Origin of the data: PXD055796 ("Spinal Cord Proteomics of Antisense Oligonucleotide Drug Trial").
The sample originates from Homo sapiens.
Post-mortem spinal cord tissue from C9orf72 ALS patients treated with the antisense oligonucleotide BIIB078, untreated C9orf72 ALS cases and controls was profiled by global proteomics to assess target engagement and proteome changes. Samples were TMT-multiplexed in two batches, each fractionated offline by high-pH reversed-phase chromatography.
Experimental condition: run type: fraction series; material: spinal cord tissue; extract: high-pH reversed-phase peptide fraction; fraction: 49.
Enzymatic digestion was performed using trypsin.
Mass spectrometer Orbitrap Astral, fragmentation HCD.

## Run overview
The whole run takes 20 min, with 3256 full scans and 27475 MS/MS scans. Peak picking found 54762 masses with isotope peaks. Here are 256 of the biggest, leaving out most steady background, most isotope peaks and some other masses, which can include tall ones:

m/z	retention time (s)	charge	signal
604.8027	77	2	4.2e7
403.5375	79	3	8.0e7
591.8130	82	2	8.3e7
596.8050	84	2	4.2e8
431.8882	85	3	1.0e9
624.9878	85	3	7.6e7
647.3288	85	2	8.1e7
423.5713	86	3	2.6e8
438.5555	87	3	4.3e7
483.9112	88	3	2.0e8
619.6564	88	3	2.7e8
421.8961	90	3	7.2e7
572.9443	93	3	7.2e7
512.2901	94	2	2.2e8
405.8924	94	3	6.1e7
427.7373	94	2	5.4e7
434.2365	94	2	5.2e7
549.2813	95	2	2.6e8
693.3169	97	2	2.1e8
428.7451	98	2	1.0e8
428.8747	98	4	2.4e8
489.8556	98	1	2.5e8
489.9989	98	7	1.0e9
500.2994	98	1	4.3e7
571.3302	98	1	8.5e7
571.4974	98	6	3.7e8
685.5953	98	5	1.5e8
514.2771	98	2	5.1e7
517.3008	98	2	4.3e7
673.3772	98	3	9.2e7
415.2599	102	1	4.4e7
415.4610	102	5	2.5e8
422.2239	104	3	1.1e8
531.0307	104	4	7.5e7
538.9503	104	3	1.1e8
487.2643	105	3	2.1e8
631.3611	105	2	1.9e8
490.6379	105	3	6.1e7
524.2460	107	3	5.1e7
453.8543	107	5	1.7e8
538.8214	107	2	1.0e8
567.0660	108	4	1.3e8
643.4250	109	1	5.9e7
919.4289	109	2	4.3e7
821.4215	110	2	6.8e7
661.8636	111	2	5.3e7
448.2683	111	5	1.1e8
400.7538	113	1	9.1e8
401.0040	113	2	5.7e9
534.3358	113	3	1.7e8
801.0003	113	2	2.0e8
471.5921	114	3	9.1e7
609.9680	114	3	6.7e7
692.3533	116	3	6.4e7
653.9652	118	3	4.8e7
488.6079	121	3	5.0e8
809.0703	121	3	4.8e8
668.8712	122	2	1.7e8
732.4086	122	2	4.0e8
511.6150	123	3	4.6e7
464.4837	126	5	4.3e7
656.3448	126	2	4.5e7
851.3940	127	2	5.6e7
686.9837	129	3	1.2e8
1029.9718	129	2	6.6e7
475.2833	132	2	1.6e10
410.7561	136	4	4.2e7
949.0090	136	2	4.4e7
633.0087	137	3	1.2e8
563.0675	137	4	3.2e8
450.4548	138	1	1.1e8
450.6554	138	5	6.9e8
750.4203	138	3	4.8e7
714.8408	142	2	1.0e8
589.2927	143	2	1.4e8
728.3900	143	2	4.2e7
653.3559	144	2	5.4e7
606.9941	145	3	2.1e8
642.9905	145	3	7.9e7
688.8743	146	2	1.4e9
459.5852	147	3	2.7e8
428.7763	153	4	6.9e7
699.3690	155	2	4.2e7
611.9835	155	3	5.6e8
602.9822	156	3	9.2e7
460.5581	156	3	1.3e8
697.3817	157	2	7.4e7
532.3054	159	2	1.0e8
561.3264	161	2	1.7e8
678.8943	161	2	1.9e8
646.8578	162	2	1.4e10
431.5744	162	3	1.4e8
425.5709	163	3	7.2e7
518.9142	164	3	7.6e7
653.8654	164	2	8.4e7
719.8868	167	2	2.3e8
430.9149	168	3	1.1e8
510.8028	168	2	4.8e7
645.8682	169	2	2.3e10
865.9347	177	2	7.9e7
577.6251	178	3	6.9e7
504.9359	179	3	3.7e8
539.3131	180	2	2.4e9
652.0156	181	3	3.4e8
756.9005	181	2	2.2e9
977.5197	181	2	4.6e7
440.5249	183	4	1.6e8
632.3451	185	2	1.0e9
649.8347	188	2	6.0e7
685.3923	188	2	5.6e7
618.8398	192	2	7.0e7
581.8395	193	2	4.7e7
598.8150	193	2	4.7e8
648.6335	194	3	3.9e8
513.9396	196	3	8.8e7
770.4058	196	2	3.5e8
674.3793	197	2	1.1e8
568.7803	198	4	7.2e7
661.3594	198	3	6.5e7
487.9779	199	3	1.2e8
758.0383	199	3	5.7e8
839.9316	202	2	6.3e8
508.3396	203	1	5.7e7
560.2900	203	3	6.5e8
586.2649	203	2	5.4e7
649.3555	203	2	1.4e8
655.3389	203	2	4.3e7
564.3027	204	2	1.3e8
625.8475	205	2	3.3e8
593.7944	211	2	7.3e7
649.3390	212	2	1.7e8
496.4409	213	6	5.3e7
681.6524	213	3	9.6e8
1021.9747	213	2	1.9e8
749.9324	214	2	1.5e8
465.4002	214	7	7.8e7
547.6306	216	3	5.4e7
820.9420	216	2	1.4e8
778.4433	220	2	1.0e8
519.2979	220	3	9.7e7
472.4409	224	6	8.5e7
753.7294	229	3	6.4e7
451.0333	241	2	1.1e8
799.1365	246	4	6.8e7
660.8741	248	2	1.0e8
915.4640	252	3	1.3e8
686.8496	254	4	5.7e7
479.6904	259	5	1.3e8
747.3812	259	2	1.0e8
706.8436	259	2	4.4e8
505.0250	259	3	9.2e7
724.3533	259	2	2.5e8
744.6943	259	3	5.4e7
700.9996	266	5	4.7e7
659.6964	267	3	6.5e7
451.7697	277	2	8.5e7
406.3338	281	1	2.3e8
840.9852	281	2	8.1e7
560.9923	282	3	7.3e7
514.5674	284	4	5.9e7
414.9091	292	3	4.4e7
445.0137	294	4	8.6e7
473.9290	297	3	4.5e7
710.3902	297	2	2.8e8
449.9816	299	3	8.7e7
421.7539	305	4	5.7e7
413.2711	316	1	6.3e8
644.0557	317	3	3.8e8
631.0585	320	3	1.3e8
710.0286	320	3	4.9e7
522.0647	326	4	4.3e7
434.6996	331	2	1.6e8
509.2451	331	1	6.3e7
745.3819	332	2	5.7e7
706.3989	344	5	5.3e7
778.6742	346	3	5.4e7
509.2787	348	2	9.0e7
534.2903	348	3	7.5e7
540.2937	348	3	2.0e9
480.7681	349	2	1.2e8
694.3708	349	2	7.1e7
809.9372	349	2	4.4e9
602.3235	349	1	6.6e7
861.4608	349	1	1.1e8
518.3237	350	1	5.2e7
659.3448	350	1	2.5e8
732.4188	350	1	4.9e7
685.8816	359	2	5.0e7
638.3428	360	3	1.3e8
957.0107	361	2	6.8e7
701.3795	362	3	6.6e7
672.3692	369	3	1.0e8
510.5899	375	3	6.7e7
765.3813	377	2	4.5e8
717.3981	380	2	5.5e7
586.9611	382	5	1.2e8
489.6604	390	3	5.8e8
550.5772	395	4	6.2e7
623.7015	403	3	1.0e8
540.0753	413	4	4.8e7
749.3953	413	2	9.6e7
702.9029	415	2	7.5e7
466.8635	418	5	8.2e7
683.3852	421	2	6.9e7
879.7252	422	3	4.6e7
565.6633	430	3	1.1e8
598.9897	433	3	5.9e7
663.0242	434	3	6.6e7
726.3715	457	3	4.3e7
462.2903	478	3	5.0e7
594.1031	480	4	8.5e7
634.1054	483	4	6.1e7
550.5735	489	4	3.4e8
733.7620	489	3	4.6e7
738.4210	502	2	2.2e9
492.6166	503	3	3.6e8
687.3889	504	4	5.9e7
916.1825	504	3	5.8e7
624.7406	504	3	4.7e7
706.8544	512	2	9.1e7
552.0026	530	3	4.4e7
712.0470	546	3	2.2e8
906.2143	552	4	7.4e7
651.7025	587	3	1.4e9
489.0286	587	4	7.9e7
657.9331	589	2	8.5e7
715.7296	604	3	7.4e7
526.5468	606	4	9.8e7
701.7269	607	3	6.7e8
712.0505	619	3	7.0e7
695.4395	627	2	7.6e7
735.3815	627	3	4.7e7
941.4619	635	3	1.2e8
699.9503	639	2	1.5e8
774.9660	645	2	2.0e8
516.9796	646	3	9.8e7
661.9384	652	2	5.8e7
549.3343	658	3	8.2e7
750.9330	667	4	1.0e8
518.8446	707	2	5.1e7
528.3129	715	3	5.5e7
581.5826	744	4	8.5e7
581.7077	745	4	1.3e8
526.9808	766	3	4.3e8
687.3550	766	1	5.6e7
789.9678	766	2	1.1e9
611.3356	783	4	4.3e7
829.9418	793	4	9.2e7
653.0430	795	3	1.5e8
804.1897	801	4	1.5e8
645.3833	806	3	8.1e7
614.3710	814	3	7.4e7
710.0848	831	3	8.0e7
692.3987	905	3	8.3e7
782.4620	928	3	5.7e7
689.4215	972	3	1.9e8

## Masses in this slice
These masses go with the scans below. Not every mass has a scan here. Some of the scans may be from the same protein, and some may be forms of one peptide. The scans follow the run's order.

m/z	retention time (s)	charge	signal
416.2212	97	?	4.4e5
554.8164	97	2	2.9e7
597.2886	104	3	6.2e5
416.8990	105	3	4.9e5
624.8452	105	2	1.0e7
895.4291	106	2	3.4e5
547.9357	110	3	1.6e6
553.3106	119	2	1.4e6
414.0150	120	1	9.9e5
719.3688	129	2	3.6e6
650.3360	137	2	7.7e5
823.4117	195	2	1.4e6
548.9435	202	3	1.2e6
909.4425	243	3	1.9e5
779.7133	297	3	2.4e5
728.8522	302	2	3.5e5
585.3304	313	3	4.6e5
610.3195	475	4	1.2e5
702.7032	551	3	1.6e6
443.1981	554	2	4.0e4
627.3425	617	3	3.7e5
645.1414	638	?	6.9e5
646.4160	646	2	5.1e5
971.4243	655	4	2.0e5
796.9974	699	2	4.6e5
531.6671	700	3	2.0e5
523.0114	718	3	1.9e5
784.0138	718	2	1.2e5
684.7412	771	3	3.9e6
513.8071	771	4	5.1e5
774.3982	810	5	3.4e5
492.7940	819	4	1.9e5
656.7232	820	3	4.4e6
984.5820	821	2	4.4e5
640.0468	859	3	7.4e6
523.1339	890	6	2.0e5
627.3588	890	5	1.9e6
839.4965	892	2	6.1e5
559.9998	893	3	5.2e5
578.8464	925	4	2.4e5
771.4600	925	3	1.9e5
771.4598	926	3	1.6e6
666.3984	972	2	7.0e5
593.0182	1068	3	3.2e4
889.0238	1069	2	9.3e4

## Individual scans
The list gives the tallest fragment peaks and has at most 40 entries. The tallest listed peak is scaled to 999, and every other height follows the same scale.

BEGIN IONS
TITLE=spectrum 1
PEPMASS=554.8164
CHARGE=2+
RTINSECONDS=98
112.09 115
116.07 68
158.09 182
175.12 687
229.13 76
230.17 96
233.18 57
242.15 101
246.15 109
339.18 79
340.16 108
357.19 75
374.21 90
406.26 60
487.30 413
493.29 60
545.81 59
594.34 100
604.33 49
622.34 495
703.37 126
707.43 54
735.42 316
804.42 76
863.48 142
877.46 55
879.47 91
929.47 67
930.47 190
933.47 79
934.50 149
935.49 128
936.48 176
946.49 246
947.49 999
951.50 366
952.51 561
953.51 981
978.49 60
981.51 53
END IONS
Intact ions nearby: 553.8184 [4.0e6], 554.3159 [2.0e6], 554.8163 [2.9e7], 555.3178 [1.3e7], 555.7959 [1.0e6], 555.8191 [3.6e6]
Ranking:
1) [TMTpro]-TSEIQAR, probability 99%
Peak identities: [(112.09, "R-NH3 immonium"), (158.09, "y1-NH3+"), (175.12, "y1+"), (229.13, "y2-NH3+"), (246.15, "y2+"), (357.19, "y3-NH3+"), (374.21, "y3+"), (406.26, "b1+"), (487.30, "y4+"), (493.29, "b2+"), (545.81, "p-H2O++"), (594.34, "a3+"), (604.33, "b3-H2O+"), (622.34, "b3+"), (703.37, "y6+"), (735.42, "b4+"), (863.48, "b5+")]

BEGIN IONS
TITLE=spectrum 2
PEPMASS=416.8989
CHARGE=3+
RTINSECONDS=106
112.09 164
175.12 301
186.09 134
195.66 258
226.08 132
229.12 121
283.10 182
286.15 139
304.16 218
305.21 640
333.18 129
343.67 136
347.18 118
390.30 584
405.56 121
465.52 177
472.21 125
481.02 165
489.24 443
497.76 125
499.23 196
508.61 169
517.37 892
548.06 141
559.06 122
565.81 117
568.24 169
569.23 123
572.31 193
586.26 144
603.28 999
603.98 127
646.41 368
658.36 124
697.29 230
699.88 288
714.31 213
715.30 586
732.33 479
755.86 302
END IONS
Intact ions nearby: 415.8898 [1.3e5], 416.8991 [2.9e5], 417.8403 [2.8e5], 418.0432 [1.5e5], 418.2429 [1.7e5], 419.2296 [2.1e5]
Ranking:
1) [TMTpro]-IVENGQER, probability 99%
Peak identities: [(112.09, "R-NH3 immonium"), (175.12, "y1+"), (186.09, "GQ internal"), (229.12, "VE internal"), (286.15, "y2-H2O+"), (304.16, "y2+"), (305.21, "cleaved tag"), (390.30, "a1+"), (472.21, "y4-NH3+"), (489.24, "y4+"), (517.37, "b2+"), (586.26, "y5-NH3+"), (603.28, "y5+"), (646.41, "b3+"), (714.31, "y6-H2O+"), (715.30, "y6-NH3+"), (732.33, "y6+")]

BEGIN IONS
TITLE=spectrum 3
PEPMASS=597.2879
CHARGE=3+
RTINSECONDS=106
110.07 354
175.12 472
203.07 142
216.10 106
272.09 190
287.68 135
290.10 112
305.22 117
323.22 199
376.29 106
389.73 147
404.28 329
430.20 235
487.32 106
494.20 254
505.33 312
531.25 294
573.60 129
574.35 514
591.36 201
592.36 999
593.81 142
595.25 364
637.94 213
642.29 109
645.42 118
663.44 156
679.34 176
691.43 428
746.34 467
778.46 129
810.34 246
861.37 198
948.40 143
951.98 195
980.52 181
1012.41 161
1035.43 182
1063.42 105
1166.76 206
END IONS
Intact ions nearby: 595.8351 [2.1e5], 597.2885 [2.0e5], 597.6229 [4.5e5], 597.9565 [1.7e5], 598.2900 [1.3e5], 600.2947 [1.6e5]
Ranking:
1) [TMTpro]-VTSVSSDSQTGM[Oxidation]DR, probability 99%
Peak identities: [(175.12, "y1+"), (216.10, "SQ internal"), (272.09, "SSD-H2O internal"), (290.10, "SSD internal"), (376.29, "a1+"), (404.28, "b1+"), (430.20, "y4-CH4SO+"), (487.32, "b2-H2O+"), (494.20, "y4+"), (505.33, "b2+"), (531.25, "y5-CH4SO+"), (574.35, "b3-H2O+"), (592.36, "b3+"), (595.25, "y5+"), (691.43, "b4+"), (746.34, "y7-CH4SO+"), (778.46, "b5+"), (810.34, "y7+"), (861.37, "y8-CH4SO+"), (948.40, "y9-CH4SO+"), (980.52, "b7+"), (1012.41, "y9+"), (1035.43, "y10-CH4SO+")]

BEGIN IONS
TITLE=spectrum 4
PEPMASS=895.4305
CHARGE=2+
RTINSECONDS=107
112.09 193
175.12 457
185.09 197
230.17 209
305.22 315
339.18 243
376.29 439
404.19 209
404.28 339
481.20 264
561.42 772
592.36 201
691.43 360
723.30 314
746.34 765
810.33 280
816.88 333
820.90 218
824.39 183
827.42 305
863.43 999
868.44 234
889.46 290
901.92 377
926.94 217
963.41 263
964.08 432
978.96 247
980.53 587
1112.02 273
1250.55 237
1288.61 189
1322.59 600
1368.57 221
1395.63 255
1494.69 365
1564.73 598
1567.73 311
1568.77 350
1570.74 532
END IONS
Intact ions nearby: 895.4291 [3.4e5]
Same neutral mass as scan 3, in a different charge state and at about the same time. The peaks in common include that scan's b1+, b3+, b4+, y1+ and y7+.
Ranking:
1) [TMTpro]-VTSVSSDSQTGM[Oxidation]DR, probability 90%
Peak identities: [(112.09, "R-NH3 immonium"), (175.12, "y1+"), (376.29, "a1+"), (404.28, "b1+"), (592.36, "b3+"), (691.43, "b4+"), (723.30, "y6+"), (746.34, "y7-CH4SO+"), (810.33, "y7+"), (863.43, "p-CH4SO++"), (1368.57, "y13-H2O+")]

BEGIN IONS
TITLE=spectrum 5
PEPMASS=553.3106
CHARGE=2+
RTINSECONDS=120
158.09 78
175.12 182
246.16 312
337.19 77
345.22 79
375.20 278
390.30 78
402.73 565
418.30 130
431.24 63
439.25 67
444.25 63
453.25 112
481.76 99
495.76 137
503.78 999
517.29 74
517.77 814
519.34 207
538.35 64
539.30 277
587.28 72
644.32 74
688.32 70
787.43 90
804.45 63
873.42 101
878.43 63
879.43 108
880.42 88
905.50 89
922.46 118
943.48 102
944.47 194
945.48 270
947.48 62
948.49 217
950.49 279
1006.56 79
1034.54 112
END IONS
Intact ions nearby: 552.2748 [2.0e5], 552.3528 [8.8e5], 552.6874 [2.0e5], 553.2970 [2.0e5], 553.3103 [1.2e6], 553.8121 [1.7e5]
Ranking:
1) [TMTpro]-ITPDEAR, probability 98%
Peak identities: [(158.09, "y1-NH3+"), (175.12, "y1+"), (246.16, "y2+"), (375.20, "y3+"), (390.30, "a1+"), (418.30, "b1+"), (519.34, "b2+"), (587.28, "y5+"), (688.32, "y6+")]

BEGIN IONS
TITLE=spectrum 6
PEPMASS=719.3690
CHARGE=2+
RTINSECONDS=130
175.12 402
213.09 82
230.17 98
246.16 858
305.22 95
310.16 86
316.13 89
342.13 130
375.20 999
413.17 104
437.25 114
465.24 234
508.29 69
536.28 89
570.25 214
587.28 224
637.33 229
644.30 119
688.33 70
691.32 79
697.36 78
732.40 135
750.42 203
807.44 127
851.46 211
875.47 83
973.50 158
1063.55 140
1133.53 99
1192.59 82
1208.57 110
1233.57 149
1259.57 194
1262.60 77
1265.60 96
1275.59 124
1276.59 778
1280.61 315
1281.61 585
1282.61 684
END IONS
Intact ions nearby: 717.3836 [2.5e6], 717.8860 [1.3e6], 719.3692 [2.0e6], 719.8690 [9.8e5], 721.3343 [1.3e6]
Compared with scan 5, this peptide measures about 332.12 Da heavier. The peaks in common include that scan's y1+, y2+, y3+, y5+ and y6+. Shifted by that mass: scan 5's b1+ to 750.42 (b4+ here), b2+ to 851.46 (b5+ here).
Ranking:
1) [TMTpro]-C[Carbamidomethyl]ATITPDEAR, probability 99%
Peak identities: [(175.12, "y1+"), (213.09, "PD internal"), (246.16, "y2+"), (342.13, "PDE internal"), (375.20, "y3+"), (413.17, "PDEA internal"), (437.25, "a1+"), (465.24, "b1+"), (508.29, "a2+"), (536.28, "b2+"), (570.25, "y5-NH3+"), (587.28, "y5+"), (637.33, "b3+"), (688.33, "y6+"), (732.40, "b4-H2O+"), (750.42, "b4+"), (851.46, "b5+"), (973.50, "y9+"), (1063.55, "b7+"), (1192.59, "b8+")]

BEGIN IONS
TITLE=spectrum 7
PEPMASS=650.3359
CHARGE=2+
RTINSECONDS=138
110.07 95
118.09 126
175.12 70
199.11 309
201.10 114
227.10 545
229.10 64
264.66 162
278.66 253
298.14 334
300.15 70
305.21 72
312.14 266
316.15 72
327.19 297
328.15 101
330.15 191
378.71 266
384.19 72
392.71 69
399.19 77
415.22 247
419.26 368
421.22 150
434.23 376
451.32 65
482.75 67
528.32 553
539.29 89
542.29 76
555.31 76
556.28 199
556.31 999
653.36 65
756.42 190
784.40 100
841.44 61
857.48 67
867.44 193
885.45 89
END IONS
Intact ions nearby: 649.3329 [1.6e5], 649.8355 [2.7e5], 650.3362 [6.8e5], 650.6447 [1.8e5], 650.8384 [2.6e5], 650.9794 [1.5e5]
Ranking:
1) [TMTpro]-NHPMTPEAV, probability 99%
Peak identities: [(110.07, "H immonium"), (118.09, "y1+"), (199.11, "TP internal"), (201.10, "PM-CO internal"), (227.10, "PE internal"), (229.10, "PM internal"), (298.14, "PEA internal"), (300.15, "y3-H2O+"), (305.21, "cleaved tag"), (312.14, "PMT-H2O internal"), (330.15, "PMT internal"), (384.19, "b4-NH3++"), (392.71, "b4++"), (415.22, "y4+"), (419.26, "b1+"), (434.23, "b5-H2O++"), (482.75, "b6-H2O++"), (528.32, "a2+"), (539.29, "b2-NH3+"), (556.28, "b7++"), (556.31, "b2+"), (653.36, "b3+"), (756.42, "a4+"), (784.40, "b4+"), (867.44, "b5-H2O+"), (885.45, "b5+")]

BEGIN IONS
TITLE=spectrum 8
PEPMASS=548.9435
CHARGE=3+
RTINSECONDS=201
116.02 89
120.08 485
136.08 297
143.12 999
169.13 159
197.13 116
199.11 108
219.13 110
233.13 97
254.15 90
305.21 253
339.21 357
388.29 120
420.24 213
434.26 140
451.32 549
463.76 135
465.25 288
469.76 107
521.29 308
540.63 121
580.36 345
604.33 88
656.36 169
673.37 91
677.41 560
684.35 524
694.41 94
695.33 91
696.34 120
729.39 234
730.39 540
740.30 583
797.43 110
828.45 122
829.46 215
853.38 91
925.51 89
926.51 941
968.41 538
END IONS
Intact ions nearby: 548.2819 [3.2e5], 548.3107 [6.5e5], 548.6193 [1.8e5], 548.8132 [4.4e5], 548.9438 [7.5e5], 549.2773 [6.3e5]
Ranking:
1) [TMTpro]-C[Carbamidomethyl]C[Carbamidomethyl]DLDPEK[TMTpro], probability 99%
Peak identities: [(305.21, "cleaved tag"), (339.21, "y3++"), (451.32, "y1+"), (465.25, "b1+"), (580.36, "y2+"), (677.41, "y3+"), (740.30, "b3+"), (853.38, "b4+"), (968.41, "b5+")]

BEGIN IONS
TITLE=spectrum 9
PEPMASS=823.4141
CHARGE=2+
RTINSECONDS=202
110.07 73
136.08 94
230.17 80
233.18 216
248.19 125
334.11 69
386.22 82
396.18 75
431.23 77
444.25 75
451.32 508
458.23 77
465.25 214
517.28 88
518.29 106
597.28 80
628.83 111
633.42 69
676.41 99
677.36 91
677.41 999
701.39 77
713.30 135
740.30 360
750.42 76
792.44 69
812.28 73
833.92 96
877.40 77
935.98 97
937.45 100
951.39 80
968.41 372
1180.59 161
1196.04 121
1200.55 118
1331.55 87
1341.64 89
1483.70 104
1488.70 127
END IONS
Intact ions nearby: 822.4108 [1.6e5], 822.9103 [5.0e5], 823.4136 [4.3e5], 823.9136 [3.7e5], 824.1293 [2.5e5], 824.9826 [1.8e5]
Ranking:
1) [TMTpro]-C[Carbamidomethyl]C[Carbamidomethyl]DLDPEK[TMTpro] picked at isotope +1, probability 98%
Peak identities: [(451.32, "y1+"), (465.25, "b1+"), (597.28, "a2+"), (677.41, "y3+"), (740.30, "b3+"), (792.44, "y4+"), (968.41, "b5+"), (1180.59, "y7+")]

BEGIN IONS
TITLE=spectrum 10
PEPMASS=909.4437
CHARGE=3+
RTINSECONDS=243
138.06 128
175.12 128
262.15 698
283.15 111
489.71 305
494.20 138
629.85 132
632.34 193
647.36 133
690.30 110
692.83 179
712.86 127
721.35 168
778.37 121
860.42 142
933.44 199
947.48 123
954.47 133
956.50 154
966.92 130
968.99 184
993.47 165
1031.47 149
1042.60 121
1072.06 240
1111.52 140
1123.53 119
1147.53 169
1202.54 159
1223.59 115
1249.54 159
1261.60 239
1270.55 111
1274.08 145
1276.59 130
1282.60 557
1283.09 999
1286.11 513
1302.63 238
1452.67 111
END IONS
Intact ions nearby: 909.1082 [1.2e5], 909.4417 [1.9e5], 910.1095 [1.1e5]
Ranking:
1) [TMTpro]-QMMSATAQNREPESVEQLESR picked at isotope +1, probability 90%
Peak identities: [(175.12, "y1+"), (262.15, "y2+"), (632.34, "y5+"), (721.35, "y12-NH3++"), (778.37, "y13-NH3++"), (933.44, "b14++"), (947.48, "y8+"), (954.47, "b6+"), (1111.52, "b17++"), (1223.59, "b19-H2O++"), (1302.63, "y11+")]

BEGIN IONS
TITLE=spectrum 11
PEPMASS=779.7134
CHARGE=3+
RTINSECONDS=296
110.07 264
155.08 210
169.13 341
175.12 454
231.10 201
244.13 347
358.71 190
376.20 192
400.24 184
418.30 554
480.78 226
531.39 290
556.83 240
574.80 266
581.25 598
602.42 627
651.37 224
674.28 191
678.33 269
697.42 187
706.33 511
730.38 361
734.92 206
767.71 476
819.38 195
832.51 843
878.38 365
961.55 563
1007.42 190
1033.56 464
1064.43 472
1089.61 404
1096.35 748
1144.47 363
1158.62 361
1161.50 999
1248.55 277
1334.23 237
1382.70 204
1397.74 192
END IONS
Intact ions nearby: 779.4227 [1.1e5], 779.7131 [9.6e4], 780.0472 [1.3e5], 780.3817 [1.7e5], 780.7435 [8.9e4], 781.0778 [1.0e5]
Ranking:
1) [TMTpro]-LLATEEQSPGEGDGNC[Carbamidomethyl]VTR, probability 99%
Peak identities: [(155.08, "PG internal"), (175.12, "y1+"), (231.10, "TE internal"), (418.30, "b1+"), (531.39, "b2+"), (581.25, "y11++"), (602.42, "b3+"), (706.33, "y6+"), (832.51, "b5+"), (878.38, "y8+"), (961.55, "b6+"), (1007.42, "y9+"), (1064.43, "y10+"), (1089.61, "b7+"), (1144.47, "y11-NH3+"), (1158.62, "b8-H2O+"), (1161.50, "y11+"), (1248.55, "y12+")]

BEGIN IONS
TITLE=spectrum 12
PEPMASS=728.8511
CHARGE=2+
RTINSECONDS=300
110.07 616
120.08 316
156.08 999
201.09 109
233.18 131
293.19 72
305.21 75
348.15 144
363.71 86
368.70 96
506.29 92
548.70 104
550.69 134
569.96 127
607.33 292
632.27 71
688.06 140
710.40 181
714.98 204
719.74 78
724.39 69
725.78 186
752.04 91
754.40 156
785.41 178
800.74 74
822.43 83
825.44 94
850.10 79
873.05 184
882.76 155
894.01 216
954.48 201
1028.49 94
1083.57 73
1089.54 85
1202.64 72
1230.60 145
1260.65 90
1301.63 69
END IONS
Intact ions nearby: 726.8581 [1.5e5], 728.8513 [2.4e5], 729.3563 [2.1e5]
Ranking:
1) [TMTpro]-NSTFAEEFAH, probability 99%
Peak identities: [(110.07, "H immonium"), (120.08, "F immonium"), (156.08, "y1+"), (201.09, "AE internal"), (305.21, "cleaved tag"), (348.15, "FAE internal"), (506.29, "b2+"), (607.33, "b3+"), (632.27, "y5+"), (754.40, "b4+"), (825.44, "b5+"), (954.48, "b6+"), (1230.60, "b8+"), (1301.63, "b9+")]

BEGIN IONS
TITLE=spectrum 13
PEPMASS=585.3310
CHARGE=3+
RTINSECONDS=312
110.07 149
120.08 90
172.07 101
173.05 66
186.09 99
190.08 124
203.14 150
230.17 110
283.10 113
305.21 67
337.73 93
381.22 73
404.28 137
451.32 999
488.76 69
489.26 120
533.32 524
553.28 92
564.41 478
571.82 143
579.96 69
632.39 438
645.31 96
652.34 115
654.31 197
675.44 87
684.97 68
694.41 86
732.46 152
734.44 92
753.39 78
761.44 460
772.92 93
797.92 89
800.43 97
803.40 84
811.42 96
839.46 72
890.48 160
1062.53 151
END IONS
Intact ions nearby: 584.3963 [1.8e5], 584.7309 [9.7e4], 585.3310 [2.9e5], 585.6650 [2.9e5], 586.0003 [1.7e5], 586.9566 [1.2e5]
Ranking:
1) [TMTpro]-VEVEEDGQLK[TMTpro], probability 99%
Peak identities: [(173.05, "DG internal"), (186.09, "GQ internal"), (305.21, "cleaved tag"), (404.28, "b1+"), (451.32, "y1+"), (533.32, "b2+"), (564.41, "y2+"), (632.39, "b3+"), (675.44, "y3-NH3+"), (732.46, "y4-NH3+"), (761.44, "b4+"), (890.48, "b5+"), (1062.53, "b7+")]

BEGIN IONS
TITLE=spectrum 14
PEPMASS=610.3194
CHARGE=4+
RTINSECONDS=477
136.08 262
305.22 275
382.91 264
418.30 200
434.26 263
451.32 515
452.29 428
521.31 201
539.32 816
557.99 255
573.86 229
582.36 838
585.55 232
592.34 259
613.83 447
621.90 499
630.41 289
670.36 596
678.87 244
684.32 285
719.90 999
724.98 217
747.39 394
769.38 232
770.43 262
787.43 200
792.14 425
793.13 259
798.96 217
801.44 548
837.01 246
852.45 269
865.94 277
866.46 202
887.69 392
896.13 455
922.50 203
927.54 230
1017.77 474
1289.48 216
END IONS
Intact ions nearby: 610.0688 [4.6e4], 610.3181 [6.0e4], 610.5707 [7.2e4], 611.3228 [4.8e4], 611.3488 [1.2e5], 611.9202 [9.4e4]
Ranking:
1) [TMTpro]-EGAIHREELVYELNPLDH, probability 55%
2) none of these, probability 45%
Peak identities: [(136.08, "Y immonium"), (305.22, "cleaved tag"), (434.26, "b1+"), (613.83, "b8++"), (670.36, "b9++"), (719.90, "b10++"), (801.44, "b11++"), (865.94, "b12++"), (922.50, "b13++")]

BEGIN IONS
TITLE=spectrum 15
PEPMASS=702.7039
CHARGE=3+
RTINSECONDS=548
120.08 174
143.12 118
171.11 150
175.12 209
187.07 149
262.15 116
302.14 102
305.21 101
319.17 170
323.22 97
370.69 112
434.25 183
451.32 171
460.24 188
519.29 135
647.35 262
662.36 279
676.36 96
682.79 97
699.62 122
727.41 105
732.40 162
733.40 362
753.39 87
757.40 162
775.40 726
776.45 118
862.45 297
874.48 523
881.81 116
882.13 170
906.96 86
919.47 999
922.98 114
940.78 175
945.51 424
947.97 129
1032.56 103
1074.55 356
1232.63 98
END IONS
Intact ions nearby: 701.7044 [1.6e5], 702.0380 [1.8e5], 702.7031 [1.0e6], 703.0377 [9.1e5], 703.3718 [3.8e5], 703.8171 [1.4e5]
Ranking:
1) [TMTpro]-ELDAEGLEAVQQTVGSR, probability 99%
Peak identities: [(143.12, "GL-CO internal"), (171.11, "GL internal"), (175.12, "y1+"), (187.07, "DA internal"), (262.15, "y2+"), (302.14, "y3-NH3+"), (305.21, "cleaved tag"), (319.17, "y3+"), (434.25, "b1+"), (519.29, "y5+"), (647.35, "y6+"), (662.36, "b3+"), (733.40, "b4+"), (757.40, "y7-H2O+"), (775.40, "y7+"), (862.45, "b5+"), (874.48, "y8+"), (919.47, "b6+"), (945.51, "y9+"), (1032.56, "b7+"), (1074.55, "y10+"), (1232.63, "b9+")]

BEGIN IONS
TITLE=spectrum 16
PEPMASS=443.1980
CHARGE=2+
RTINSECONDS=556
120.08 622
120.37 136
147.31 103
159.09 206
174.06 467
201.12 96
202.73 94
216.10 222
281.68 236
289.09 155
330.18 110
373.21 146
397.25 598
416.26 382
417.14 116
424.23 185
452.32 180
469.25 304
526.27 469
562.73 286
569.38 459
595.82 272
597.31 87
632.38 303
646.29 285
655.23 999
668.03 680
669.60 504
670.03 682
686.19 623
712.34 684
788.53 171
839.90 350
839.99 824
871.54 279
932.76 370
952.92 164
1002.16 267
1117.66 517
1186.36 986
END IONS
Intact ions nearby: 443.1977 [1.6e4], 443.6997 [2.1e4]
Ranking:
1) [Acetyl]-MDAGFFR, probability 50%
2) none of these, probability 50%
Peak identities: [(120.08, "F immonium"), (174.06, "b1+"), (289.09, "b2+"), (417.14, "b4+"), (469.25, "y3+"), (526.27, "y4+"), (597.31, "y5+"), (712.34, "y6+")]

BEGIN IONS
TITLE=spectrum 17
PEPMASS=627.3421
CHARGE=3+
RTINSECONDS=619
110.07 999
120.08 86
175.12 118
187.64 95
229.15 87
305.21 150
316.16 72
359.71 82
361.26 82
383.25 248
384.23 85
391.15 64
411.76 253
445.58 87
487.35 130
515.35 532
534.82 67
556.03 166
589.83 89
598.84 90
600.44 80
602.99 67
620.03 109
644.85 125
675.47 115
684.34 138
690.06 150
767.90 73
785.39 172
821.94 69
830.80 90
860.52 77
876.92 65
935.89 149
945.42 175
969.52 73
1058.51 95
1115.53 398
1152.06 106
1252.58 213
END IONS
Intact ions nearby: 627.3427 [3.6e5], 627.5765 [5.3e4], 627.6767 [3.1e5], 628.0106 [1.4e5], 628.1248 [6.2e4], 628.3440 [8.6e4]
Ranking:
1) [TMTpro]-PILHGLC[Carbamidomethyl]TFGFSAR, probability 99%
Peak identities: [(110.07, "H immonium"), (120.08, "F immonium"), (175.12, "y1+"), (305.21, "cleaved tag"), (316.16, "y3-NH3+"), (383.25, "b4++"), (411.76, "b5++"), (487.35, "a2+"), (515.35, "b2+"), (589.83, "b8-H2O++"), (598.84, "b8++"), (600.44, "a3+"), (684.34, "y6+"), (785.39, "y7+"), (945.42, "y8+"), (1058.51, "y9+"), (1115.53, "y10+"), (1252.58, "y11+")]

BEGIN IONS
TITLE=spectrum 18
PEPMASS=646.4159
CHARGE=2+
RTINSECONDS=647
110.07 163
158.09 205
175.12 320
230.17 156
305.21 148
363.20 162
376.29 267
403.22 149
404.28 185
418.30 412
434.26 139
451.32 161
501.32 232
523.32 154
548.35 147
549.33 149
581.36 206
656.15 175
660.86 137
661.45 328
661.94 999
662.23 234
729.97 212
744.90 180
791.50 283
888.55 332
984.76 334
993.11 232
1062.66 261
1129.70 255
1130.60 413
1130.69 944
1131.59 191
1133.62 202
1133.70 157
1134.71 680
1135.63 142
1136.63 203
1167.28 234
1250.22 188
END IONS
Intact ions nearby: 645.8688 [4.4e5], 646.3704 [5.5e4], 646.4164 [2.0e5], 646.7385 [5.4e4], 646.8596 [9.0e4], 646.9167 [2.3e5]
Ranking:
1) [TMTpro]-VILSLVSTR, probability 35%
2) none of these, probability 65%
Peak identities: [(158.09, "y1-NH3+"), (175.12, "y1+"), (305.21, "cleaved tag"), (363.20, "y3+"), (376.29, "a1+"), (404.28, "b1+"), (888.55, "y8+")]

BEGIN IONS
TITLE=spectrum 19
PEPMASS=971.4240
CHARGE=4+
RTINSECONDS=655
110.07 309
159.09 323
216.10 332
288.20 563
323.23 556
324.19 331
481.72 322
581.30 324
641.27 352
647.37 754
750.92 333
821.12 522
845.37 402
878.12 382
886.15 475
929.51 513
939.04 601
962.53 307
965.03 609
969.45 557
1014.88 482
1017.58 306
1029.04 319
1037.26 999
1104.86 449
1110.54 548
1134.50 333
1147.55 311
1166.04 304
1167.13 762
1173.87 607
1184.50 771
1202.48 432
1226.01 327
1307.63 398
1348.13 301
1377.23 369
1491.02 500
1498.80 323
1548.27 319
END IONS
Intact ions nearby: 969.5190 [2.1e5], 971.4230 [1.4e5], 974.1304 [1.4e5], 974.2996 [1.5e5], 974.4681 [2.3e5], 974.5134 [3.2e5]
Ranking:
1) [TMTpro]-NVEM[Oxidation]VEGDQGQMC[Carbamidomethyl]INMEWGAFGDNGC[Carbamidomethyl]LDDIR picked at isotope +2, probability 30%
2) [TMTpro]-NVEMVEGDQGQM[Oxidation]C[Carbamidomethyl]INMEWGAFGDNGC[Carbamidomethyl]LDDIR picked at isotope +2, probability 15%
3) [TMTpro]-NVEMVEGDQGQMC[Carbamidomethyl]INM[Oxidation]EWGAFGDNGC[Carbamidomethyl]LDDIR picked at isotope +2, probability 15%
4) none of these, probability 40%
Too few site-determining ions to place the modification firmly.
Peak identities for the first candidate: [(159.09, "W immonium"), (288.20, "y2+"), (481.72, "y8++"), (641.27, "y11++"), (647.37, "b3+")]

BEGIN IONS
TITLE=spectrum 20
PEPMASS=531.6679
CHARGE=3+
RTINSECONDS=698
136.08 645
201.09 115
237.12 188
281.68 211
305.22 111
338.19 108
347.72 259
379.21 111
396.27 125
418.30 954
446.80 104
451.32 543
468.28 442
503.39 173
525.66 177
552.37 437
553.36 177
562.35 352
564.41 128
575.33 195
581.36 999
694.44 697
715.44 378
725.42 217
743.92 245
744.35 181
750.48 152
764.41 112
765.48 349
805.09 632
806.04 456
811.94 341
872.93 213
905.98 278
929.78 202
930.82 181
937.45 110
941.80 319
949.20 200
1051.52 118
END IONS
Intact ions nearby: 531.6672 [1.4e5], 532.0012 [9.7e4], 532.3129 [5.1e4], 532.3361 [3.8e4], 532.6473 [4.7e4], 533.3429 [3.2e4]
Ranking:
1) [TMTpro]-YLIALYTK[TMTpro], probability 99%
Peak identities: [(136.08, "Y immonium"), (305.22, "cleaved tag"), (451.32, "y1+"), (468.28, "b1+"), (525.66, "p-H2O+++"), (552.37, "y2+"), (553.36, "a2+"), (581.36, "b2+"), (694.44, "b3+"), (715.44, "y3+"), (765.48, "b4+")]

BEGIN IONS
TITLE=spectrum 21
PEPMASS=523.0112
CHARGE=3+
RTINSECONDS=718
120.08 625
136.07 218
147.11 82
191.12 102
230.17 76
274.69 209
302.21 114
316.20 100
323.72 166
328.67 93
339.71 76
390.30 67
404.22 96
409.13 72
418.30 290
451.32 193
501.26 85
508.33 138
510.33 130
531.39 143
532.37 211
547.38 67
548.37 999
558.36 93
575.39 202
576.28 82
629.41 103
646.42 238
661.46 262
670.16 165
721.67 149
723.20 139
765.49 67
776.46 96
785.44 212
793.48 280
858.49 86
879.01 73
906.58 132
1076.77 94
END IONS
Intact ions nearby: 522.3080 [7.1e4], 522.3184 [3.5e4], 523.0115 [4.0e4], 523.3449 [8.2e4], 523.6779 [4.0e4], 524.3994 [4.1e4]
Ranking:
1) [TMTpro]-IR[Deamidated]AFILPK[TMTpro], probability 90%
Peak identities: [(120.08, "F immonium"), (274.69, "y2++"), (323.72, "b3++"), (390.30, "a1+"), (418.30, "b1+"), (451.32, "y1+"), (510.33, "b6++"), (547.38, "a2+"), (548.37, "y2+"), (558.36, "b2-NH3+"), (575.39, "b2+"), (646.42, "b3+"), (661.46, "y3+"), (765.49, "a4+"), (776.46, "b4-NH3+"), (793.48, "b4+"), (906.58, "b5+")]

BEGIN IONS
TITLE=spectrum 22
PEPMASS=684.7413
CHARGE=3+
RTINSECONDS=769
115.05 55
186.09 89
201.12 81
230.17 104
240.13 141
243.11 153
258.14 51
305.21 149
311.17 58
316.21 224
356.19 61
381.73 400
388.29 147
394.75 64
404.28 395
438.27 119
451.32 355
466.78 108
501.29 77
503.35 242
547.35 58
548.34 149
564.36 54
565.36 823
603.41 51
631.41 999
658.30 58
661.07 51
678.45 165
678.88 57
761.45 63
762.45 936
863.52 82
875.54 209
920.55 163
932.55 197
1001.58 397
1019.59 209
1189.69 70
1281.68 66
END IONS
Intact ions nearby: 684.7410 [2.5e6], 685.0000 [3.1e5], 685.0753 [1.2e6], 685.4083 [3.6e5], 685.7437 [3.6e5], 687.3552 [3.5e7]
Ranking:
1) [TMTpro]-VVQMLGSLGGQINK[TMTpro], probability 99%
Peak identities: [(115.05, "GG internal"), (186.09, "GQ internal"), (201.12, "SL internal"), (240.13, "LGS-H2O internal"), (243.11, "GGQ internal"), (258.14, "LGS internal"), (305.21, "cleaved tag"), (356.19, "QIN internal"), (404.28, "b1+"), (451.32, "y1+"), (503.35, "b2+"), (547.35, "y2-H2O+"), (548.34, "y2-NH3+"), (565.36, "y2+"), (603.41, "a3+"), (631.41, "b3+"), (678.45, "y3+"), (762.45, "b4+"), (863.52, "y5+"), (920.55, "y6+"), (932.55, "b6+"), (1001.58, "b7-H2O+"), (1019.59, "b7+"), (1189.69, "b9+")]

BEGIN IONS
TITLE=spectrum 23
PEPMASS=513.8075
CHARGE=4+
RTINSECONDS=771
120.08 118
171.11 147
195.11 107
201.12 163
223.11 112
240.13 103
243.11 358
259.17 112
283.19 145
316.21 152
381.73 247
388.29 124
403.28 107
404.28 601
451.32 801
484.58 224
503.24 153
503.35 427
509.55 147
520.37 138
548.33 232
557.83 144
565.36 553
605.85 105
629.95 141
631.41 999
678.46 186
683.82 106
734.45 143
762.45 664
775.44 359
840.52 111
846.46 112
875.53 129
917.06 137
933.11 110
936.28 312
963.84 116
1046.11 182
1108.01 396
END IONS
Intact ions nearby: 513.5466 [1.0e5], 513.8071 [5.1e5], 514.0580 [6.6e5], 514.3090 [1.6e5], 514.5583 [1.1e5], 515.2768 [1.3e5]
Same neutral mass as scan 22, in a different charge state and at about the same time. Shared peaks include scan 22's b1+, b2+, b3+, b4+, y1+ and y2+.
Ranking:
1) [TMTpro]-VVQMLGSLGGQINK[TMTpro], probability 99%
Peak identities: [(171.11, "LG internal"), (201.12, "SL internal"), (243.11, "GGQ internal"), (404.28, "b1+"), (451.32, "y1+"), (503.35, "b2+"), (509.55, "p-NH3++++"), (548.33, "y2-NH3+"), (565.36, "y2+"), (631.41, "b3+"), (734.45, "a4+"), (762.45, "b4+"), (775.44, "y12++"), (875.53, "b5+")]

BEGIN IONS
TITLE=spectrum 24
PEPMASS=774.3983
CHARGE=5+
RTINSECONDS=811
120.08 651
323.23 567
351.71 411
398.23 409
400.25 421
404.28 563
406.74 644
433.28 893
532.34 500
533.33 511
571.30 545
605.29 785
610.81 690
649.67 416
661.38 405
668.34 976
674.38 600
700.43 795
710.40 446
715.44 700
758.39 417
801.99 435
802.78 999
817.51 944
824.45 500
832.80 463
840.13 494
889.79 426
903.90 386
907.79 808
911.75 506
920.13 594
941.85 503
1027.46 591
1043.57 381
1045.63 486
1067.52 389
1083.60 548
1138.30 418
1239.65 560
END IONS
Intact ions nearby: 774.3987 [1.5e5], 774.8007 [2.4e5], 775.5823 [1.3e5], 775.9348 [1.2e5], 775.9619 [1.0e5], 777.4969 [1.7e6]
Ranking:
1) [TMTpro]-QVVSVVQDEEVGLPFEASPESPPPASPDGVTEIR picked at isotope +2, probability 60%
2) none of these, probability 40%
Peak identities: [(120.08, "F immonium"), (433.28, "b1+"), (532.34, "b2+"), (533.33, "b2+ iso1"), (571.30, "y11++"), (605.29, "PESPPP internal"), (610.81, "y12-H2O++"), (668.34, "y13++"), (674.38, "y6+"), (700.43, "b4-H2O+"), (817.51, "b5+")]

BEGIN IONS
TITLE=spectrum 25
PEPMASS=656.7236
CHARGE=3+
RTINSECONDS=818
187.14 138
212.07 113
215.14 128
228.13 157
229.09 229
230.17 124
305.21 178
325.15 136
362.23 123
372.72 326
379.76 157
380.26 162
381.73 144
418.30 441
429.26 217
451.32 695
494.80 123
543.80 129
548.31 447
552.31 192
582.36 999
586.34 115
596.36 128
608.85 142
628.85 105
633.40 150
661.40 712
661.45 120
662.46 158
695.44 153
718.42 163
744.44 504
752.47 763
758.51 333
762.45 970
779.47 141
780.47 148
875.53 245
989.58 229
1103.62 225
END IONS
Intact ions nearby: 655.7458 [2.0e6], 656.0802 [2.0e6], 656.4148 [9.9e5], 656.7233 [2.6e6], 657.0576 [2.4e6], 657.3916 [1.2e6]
Ranking:
1) [TMTpro]-GWLTINNIGIMK[TMTpro], probability 99%
Peak identities: [(187.14, "LT-CO internal"), (215.14, "LT internal"), (228.13, "IN internal"), (229.09, "NN internal"), (305.21, "cleaved tag"), (362.23, "b1+"), (451.32, "y1+"), (548.31, "b2+"), (582.36, "y2+"), (633.40, "a3+"), (661.40, "b3+"), (695.44, "y3+"), (744.44, "b4-H2O+"), (752.47, "y4+"), (762.45, "b4+"), (875.53, "b5+"), (989.58, "b6+"), (1103.62, "b7+")]

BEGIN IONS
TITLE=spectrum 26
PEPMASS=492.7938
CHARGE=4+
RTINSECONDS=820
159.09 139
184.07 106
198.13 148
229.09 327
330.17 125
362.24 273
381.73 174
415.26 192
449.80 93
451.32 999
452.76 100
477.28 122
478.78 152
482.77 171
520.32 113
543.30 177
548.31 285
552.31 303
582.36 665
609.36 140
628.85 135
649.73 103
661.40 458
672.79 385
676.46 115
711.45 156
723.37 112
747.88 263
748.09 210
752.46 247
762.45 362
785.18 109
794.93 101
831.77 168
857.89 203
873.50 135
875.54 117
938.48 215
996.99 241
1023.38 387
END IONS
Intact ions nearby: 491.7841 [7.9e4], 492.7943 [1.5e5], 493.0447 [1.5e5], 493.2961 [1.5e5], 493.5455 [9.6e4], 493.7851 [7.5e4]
Same neutral mass as scan 25, at another charge and at about the same time. The peaks in common include that scan's b1+, b2+, b3+, b4+, b5+, y1+, y2+ and y4+.
Ranking:
1) [TMTpro]-GWLTINNIGIMK[TMTpro], probability 99%
Peak identities: [(159.09, "W immonium"), (229.09, "NN internal"), (362.24, "b1+"), (451.32, "y1+"), (520.32, "a2+"), (548.31, "b2+"), (582.36, "y2+"), (661.40, "b3+"), (752.46, "y4+"), (762.45, "b4+"), (875.54, "b5+")]

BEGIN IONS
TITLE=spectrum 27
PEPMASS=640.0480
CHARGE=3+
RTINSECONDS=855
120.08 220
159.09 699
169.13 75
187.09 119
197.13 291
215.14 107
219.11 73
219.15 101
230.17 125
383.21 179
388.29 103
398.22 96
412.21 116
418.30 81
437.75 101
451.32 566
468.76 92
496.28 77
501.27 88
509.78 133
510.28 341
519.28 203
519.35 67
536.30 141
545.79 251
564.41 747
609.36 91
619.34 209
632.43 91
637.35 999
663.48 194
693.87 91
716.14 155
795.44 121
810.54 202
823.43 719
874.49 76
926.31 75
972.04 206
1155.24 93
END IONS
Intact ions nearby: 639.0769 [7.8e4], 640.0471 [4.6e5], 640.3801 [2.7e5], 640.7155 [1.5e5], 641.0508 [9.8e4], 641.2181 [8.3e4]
Ranking:
1) [TMTpro]-GSSTWLTAFVLK[TMTpro], probability 99%
Peak identities: [(120.08, "F immonium"), (159.09, "W immonium"), (197.13, "LT-H2O internal"), (215.14, "LT internal"), (219.11, "AF internal"), (451.32, "y1+"), (536.30, "b3+"), (564.41, "y2+"), (609.36, "a4+"), (619.34, "b4-H2O+"), (637.35, "b4+"), (663.48, "y3+"), (810.54, "y4+"), (823.43, "b5+")]

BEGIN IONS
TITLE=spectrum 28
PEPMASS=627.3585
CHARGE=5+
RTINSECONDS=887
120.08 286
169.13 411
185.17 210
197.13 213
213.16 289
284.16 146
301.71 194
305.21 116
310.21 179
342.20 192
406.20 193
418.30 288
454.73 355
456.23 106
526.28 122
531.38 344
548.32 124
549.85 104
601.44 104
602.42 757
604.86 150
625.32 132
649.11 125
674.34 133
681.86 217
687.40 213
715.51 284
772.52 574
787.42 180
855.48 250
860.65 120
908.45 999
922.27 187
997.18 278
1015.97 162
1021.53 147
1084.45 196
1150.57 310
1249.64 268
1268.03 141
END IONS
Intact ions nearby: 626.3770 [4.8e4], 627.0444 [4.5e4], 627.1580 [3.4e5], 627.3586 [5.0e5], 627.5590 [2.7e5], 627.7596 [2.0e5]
Ranking:
1) [TMTpro]-IIALGPTGAQFLSPVIVEIPHFASHGR picked at isotope +1, probability 99%
Peak identities: [(120.08, "F immonium"), (169.13, "PV-CO internal"), (185.17, "VI-CO internal"), (197.13, "PV internal"), (213.16, "VI internal"), (284.16, "SPV internal"), (305.21, "cleaved tag"), (310.21, "PVI internal"), (342.20, "IVE internal"), (406.20, "y7++"), (418.30, "b1+"), (454.73, "y8++"), (456.23, "y4+"), (531.38, "b2+"), (602.42, "b3+"), (625.32, "y11++"), (674.34, "y6+"), (681.86, "y12++"), (715.51, "b4+"), (772.52, "b5+"), (787.42, "y22+++"), (908.45, "y8+"), (1021.53, "y9+"), (1150.57, "y10+"), (1249.64, "y11+")]

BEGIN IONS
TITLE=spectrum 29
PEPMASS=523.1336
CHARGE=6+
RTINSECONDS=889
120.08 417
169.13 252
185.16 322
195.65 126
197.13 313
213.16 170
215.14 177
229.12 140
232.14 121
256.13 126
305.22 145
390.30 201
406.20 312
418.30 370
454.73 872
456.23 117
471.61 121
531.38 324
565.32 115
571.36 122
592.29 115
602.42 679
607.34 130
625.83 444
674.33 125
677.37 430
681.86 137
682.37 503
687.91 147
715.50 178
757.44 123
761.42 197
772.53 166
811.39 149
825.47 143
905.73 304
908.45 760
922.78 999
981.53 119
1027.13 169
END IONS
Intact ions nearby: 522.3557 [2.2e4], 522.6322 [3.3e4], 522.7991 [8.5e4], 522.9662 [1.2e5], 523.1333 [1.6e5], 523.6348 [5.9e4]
Ranking:
1) [TMTpro]-IIALGPTGAQFLSPVIVEIPHFASHGR picked at isotope +2, probability 90%
Peak identities: [(120.08, "F immonium"), (169.13, "PV-CO internal"), (185.16, "VI-CO internal"), (197.13, "PV internal"), (213.16, "VI internal"), (229.12, "VE internal"), (232.14, "y2+"), (256.13, "GPT internal"), (305.22, "cleaved tag"), (390.30, "a1+"), (406.20, "y7++"), (418.30, "b1+"), (454.73, "y8++"), (456.23, "y4+"), (531.38, "b2+"), (602.42, "b3+"), (674.33, "y6+"), (681.86, "y12++"), (682.37, "y12++ iso1"), (715.50, "b4+"), (772.53, "b5+"), (811.39, "y7+"), (908.45, "y8+")]

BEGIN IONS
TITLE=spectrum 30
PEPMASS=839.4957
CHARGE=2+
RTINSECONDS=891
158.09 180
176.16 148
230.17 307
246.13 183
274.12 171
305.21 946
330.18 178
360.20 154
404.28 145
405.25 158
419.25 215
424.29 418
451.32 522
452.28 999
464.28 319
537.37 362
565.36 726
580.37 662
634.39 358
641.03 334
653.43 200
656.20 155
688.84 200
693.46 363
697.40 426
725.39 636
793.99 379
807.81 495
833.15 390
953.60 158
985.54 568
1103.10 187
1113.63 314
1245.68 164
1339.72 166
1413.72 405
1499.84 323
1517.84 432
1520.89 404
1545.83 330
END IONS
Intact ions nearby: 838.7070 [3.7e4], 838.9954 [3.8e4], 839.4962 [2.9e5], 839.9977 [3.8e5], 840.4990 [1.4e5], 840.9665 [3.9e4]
Ranking:
1) [TMTpro]-FLC[Carbamidomethyl]IFLEK[TMTpro], probability 99%
Peak identities: [(305.21, "cleaved tag"), (424.29, "a1+"), (451.32, "y1+"), (452.28, "b1+"), (537.37, "a2+"), (565.36, "b2+"), (580.37, "y2+"), (697.40, "a3+"), (725.39, "b3+"), (953.60, "y5+"), (985.54, "b5+"), (1113.63, "y6+")]

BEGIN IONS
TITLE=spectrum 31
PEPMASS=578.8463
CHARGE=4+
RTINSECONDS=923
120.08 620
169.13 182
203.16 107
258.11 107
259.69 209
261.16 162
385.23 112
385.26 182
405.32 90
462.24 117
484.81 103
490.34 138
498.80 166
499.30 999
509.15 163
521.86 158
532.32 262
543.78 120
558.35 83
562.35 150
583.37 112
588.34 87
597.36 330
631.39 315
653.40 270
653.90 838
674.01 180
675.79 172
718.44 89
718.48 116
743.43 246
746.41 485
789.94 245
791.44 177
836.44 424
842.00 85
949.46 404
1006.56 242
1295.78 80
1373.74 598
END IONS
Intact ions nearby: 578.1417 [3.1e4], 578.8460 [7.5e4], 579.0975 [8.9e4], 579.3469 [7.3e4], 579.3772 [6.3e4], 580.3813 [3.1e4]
Ranking:
1) [TMTpro]-EMK[TMTpro]PVIFLDVFLPR, probability 99%
Peak identities: [(120.08, "F immonium"), (261.16, "IF internal"), (385.26, "y3+"), (499.30, "b3++"), (532.32, "y4+"), (583.37, "y12+++"), (597.36, "b5++"), (631.39, "y5+"), (653.90, "b6++"), (718.44, "b7-H2O++"), (746.41, "y6+"), (1006.56, "y8+")]

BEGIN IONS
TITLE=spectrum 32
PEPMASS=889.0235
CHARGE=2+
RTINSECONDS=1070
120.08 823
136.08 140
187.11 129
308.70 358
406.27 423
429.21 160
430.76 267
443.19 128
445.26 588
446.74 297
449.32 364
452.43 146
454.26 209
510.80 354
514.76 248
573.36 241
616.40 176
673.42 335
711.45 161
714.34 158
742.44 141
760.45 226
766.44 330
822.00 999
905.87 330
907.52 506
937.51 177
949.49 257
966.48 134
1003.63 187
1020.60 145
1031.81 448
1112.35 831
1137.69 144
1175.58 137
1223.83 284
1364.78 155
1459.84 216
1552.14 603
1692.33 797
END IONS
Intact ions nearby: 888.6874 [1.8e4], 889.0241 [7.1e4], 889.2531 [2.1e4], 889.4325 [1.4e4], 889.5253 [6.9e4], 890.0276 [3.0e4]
Ranking:
1) [TMTpro]-TPIGSFLGSLSLLPA, probability 99%
Peak identities: [(120.08, "F immonium"), (187.11, "y2+"), (406.27, "b1+"), (616.40, "b3+"), (673.42, "b4+"), (742.44, "b5-H2O+"), (760.45, "b5+"), (907.52, "b6+"), (1020.60, "b7+"), (1364.78, "b11+"), (1459.84, "b12-H2O+")]

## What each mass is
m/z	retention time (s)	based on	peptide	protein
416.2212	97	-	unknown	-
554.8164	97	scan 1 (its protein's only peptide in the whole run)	[TMTpro]-TSEIQAR	BCAS1 (rests on one peptide)
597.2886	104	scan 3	[TMTpro]-VTSVSSDSQTGM[Oxidation]DR	PTPRZ1
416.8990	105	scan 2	[TMTpro]-IVENGQER	DNAJB6 (or a close relative)
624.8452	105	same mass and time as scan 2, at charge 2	[TMTpro]-IVENGQER	DNAJB6 (or a close relative)
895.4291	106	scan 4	[TMTpro]-VTSVSSDSQTGM[Oxidation]DR	PTPRZ1
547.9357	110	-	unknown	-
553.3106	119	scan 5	[TMTpro]-ITPDEAR	IDH2
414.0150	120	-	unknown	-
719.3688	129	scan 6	[TMTpro]-C[Carbamidomethyl]ATITPDEAR	IDH2
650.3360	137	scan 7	[TMTpro]-NHPMTPEAV	HSD17B4
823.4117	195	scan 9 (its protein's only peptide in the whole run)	[TMTpro]-C[Carbamidomethyl]C[Carbamidomethyl]DLDPEK[TMTpro] picked at isotope +1	LIMK1 (rests on one peptide)
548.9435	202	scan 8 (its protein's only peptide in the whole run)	[TMTpro]-C[Carbamidomethyl]C[Carbamidomethyl]DLDPEK[TMTpro]	LIMK1 (rests on one peptide)
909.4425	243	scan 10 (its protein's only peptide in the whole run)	[TMTpro]-QMMSATAQNREPESVEQLESR picked at isotope +1	SNX8 (rests on one peptide)
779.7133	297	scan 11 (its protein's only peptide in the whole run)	[TMTpro]-LLATEEQSPGEGDGNC[Carbamidomethyl]VTR	CP (rests on one peptide)
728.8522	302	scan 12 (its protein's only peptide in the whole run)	[TMTpro]-NSTFAEEFAH	WASHC4 (rests on one peptide)
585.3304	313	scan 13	[TMTpro]-VEVEEDGQLK[TMTpro]	DNAJB6 (or a close relative)
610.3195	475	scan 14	[TMTpro]-EGAIHREELVYELNPLDH (uncertain)	C4B (or a close relative), if the peptide is right
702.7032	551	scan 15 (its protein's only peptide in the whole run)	[TMTpro]-ELDAEGLEAVQQTVGSR	CFAP410 (rests on one peptide)
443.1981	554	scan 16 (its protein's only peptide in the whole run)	[Acetyl]-MDAGFFR (uncertain)	SRRM1, if the peptide is right (rests on one peptide)
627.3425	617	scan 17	[TMTpro]-PILHGLC[Carbamidomethyl]TFGFSAR	HSD17B4
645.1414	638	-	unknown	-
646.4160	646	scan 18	[TMTpro]-VILSLVSTR (only a guess)	PTPRZ1, if the peptide is right
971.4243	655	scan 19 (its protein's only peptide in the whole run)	[TMTpro]-NVEM[Oxidation]VEGDQGQMC[Carbamidomethyl]INMEWGAFGDNGC[Carbamidomethyl]LDDIR picked at isotope +2 (only a guess)	HK1, if the peptide is right (rests on one peptide)
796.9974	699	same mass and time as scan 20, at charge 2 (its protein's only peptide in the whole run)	[TMTpro]-YLIALYTK[TMTpro]	IRS2 (rests on one peptide)
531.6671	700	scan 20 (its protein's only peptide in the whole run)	[TMTpro]-YLIALYTK[TMTpro]	IRS2 (rests on one peptide)
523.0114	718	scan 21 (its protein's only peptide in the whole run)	[TMTpro]-IR[Deamidated]AFILPK[TMTpro]	NIBAN2 (rests on one peptide)
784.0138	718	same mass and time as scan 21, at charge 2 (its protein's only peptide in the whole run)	[TMTpro]-IR[Deamidated]AFILPK[TMTpro]	NIBAN2 (rests on one peptide)
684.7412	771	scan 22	[TMTpro]-VVQMLGSLGGQINK[TMTpro]	PRKDC
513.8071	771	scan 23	[TMTpro]-VVQMLGSLGGQINK[TMTpro]	PRKDC
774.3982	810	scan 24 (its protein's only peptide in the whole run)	[TMTpro]-QVVSVVQDEEVGLPFEASPESPPPASPDGVTEIR picked at isotope +2 (uncertain)	NIBAN2, if the peptide is right (rests on one peptide)
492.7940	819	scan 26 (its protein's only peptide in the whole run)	[TMTpro]-GWLTINNIGIMK[TMTpro]	DNM1 (rests on one peptide)
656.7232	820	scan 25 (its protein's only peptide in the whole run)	[TMTpro]-GWLTINNIGIMK[TMTpro]	DNM1 (rests on one peptide)
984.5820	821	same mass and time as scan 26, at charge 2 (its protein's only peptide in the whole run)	[TMTpro]-GWLTINNIGIMK[TMTpro]	DNM1 (rests on one peptide)
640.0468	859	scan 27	[TMTpro]-GSSTWLTAFVLK[TMTpro]	C4B
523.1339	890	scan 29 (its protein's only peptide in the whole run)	[TMTpro]-IIALGPTGAQFLSPVIVEIPHFASHGR picked at isotope +2	ANK1 (rests on one peptide)
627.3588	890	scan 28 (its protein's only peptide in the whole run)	[TMTpro]-IIALGPTGAQFLSPVIVEIPHFASHGR picked at isotope +1	ANK1 (rests on one peptide)
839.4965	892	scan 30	[TMTpro]-FLC[Carbamidomethyl]IFLEK[TMTpro]	PRKDC
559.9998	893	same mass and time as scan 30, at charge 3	[TMTpro]-FLC[Carbamidomethyl]IFLEK[TMTpro]	PRKDC
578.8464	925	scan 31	[TMTpro]-EMK[TMTpro]PVIFLDVFLPR	PRKDC
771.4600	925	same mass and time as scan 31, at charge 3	[TMTpro]-EMK[TMTpro]PVIFLDVFLPR	PRKDC
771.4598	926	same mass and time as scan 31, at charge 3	[TMTpro]-EMK[TMTpro]PVIFLDVFLPR	PRKDC
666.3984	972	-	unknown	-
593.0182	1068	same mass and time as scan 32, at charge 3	[TMTpro]-TPIGSFLGSLSLLPA	ACAT1
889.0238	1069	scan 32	[TMTpro]-TPIGSFLGSLSLLPA	ACAT1

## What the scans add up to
- Scans 2 and 13: 2 peptides of DnaJ homolog subfamily B member 6 (DNAJB6, O75190). These scans cover residues 208-225 of its 326 residues. Each could also come from a close relative.
- Scans 5 and 6: 2 peptides of Isocitrate dehydrogenase [NADP], mitochondrial (IDH2, P48735). These scans cover residues 113-122 of its 452 residues.
- Scans 7 and 17: 2 peptides of Peroxisomal multifunctional enzyme type 2 (HSD17B4, P51659). These scans cover residues 261-269 and 529-542 of its 736 residues.
- Scans 22, 23, 30 and 31: 3 peptides of DNA-dependent protein kinase catalytic subunit (PRKDC, P78527). These scans cover residues 88-95, 855-868 and 900-913 of its 4128 residues.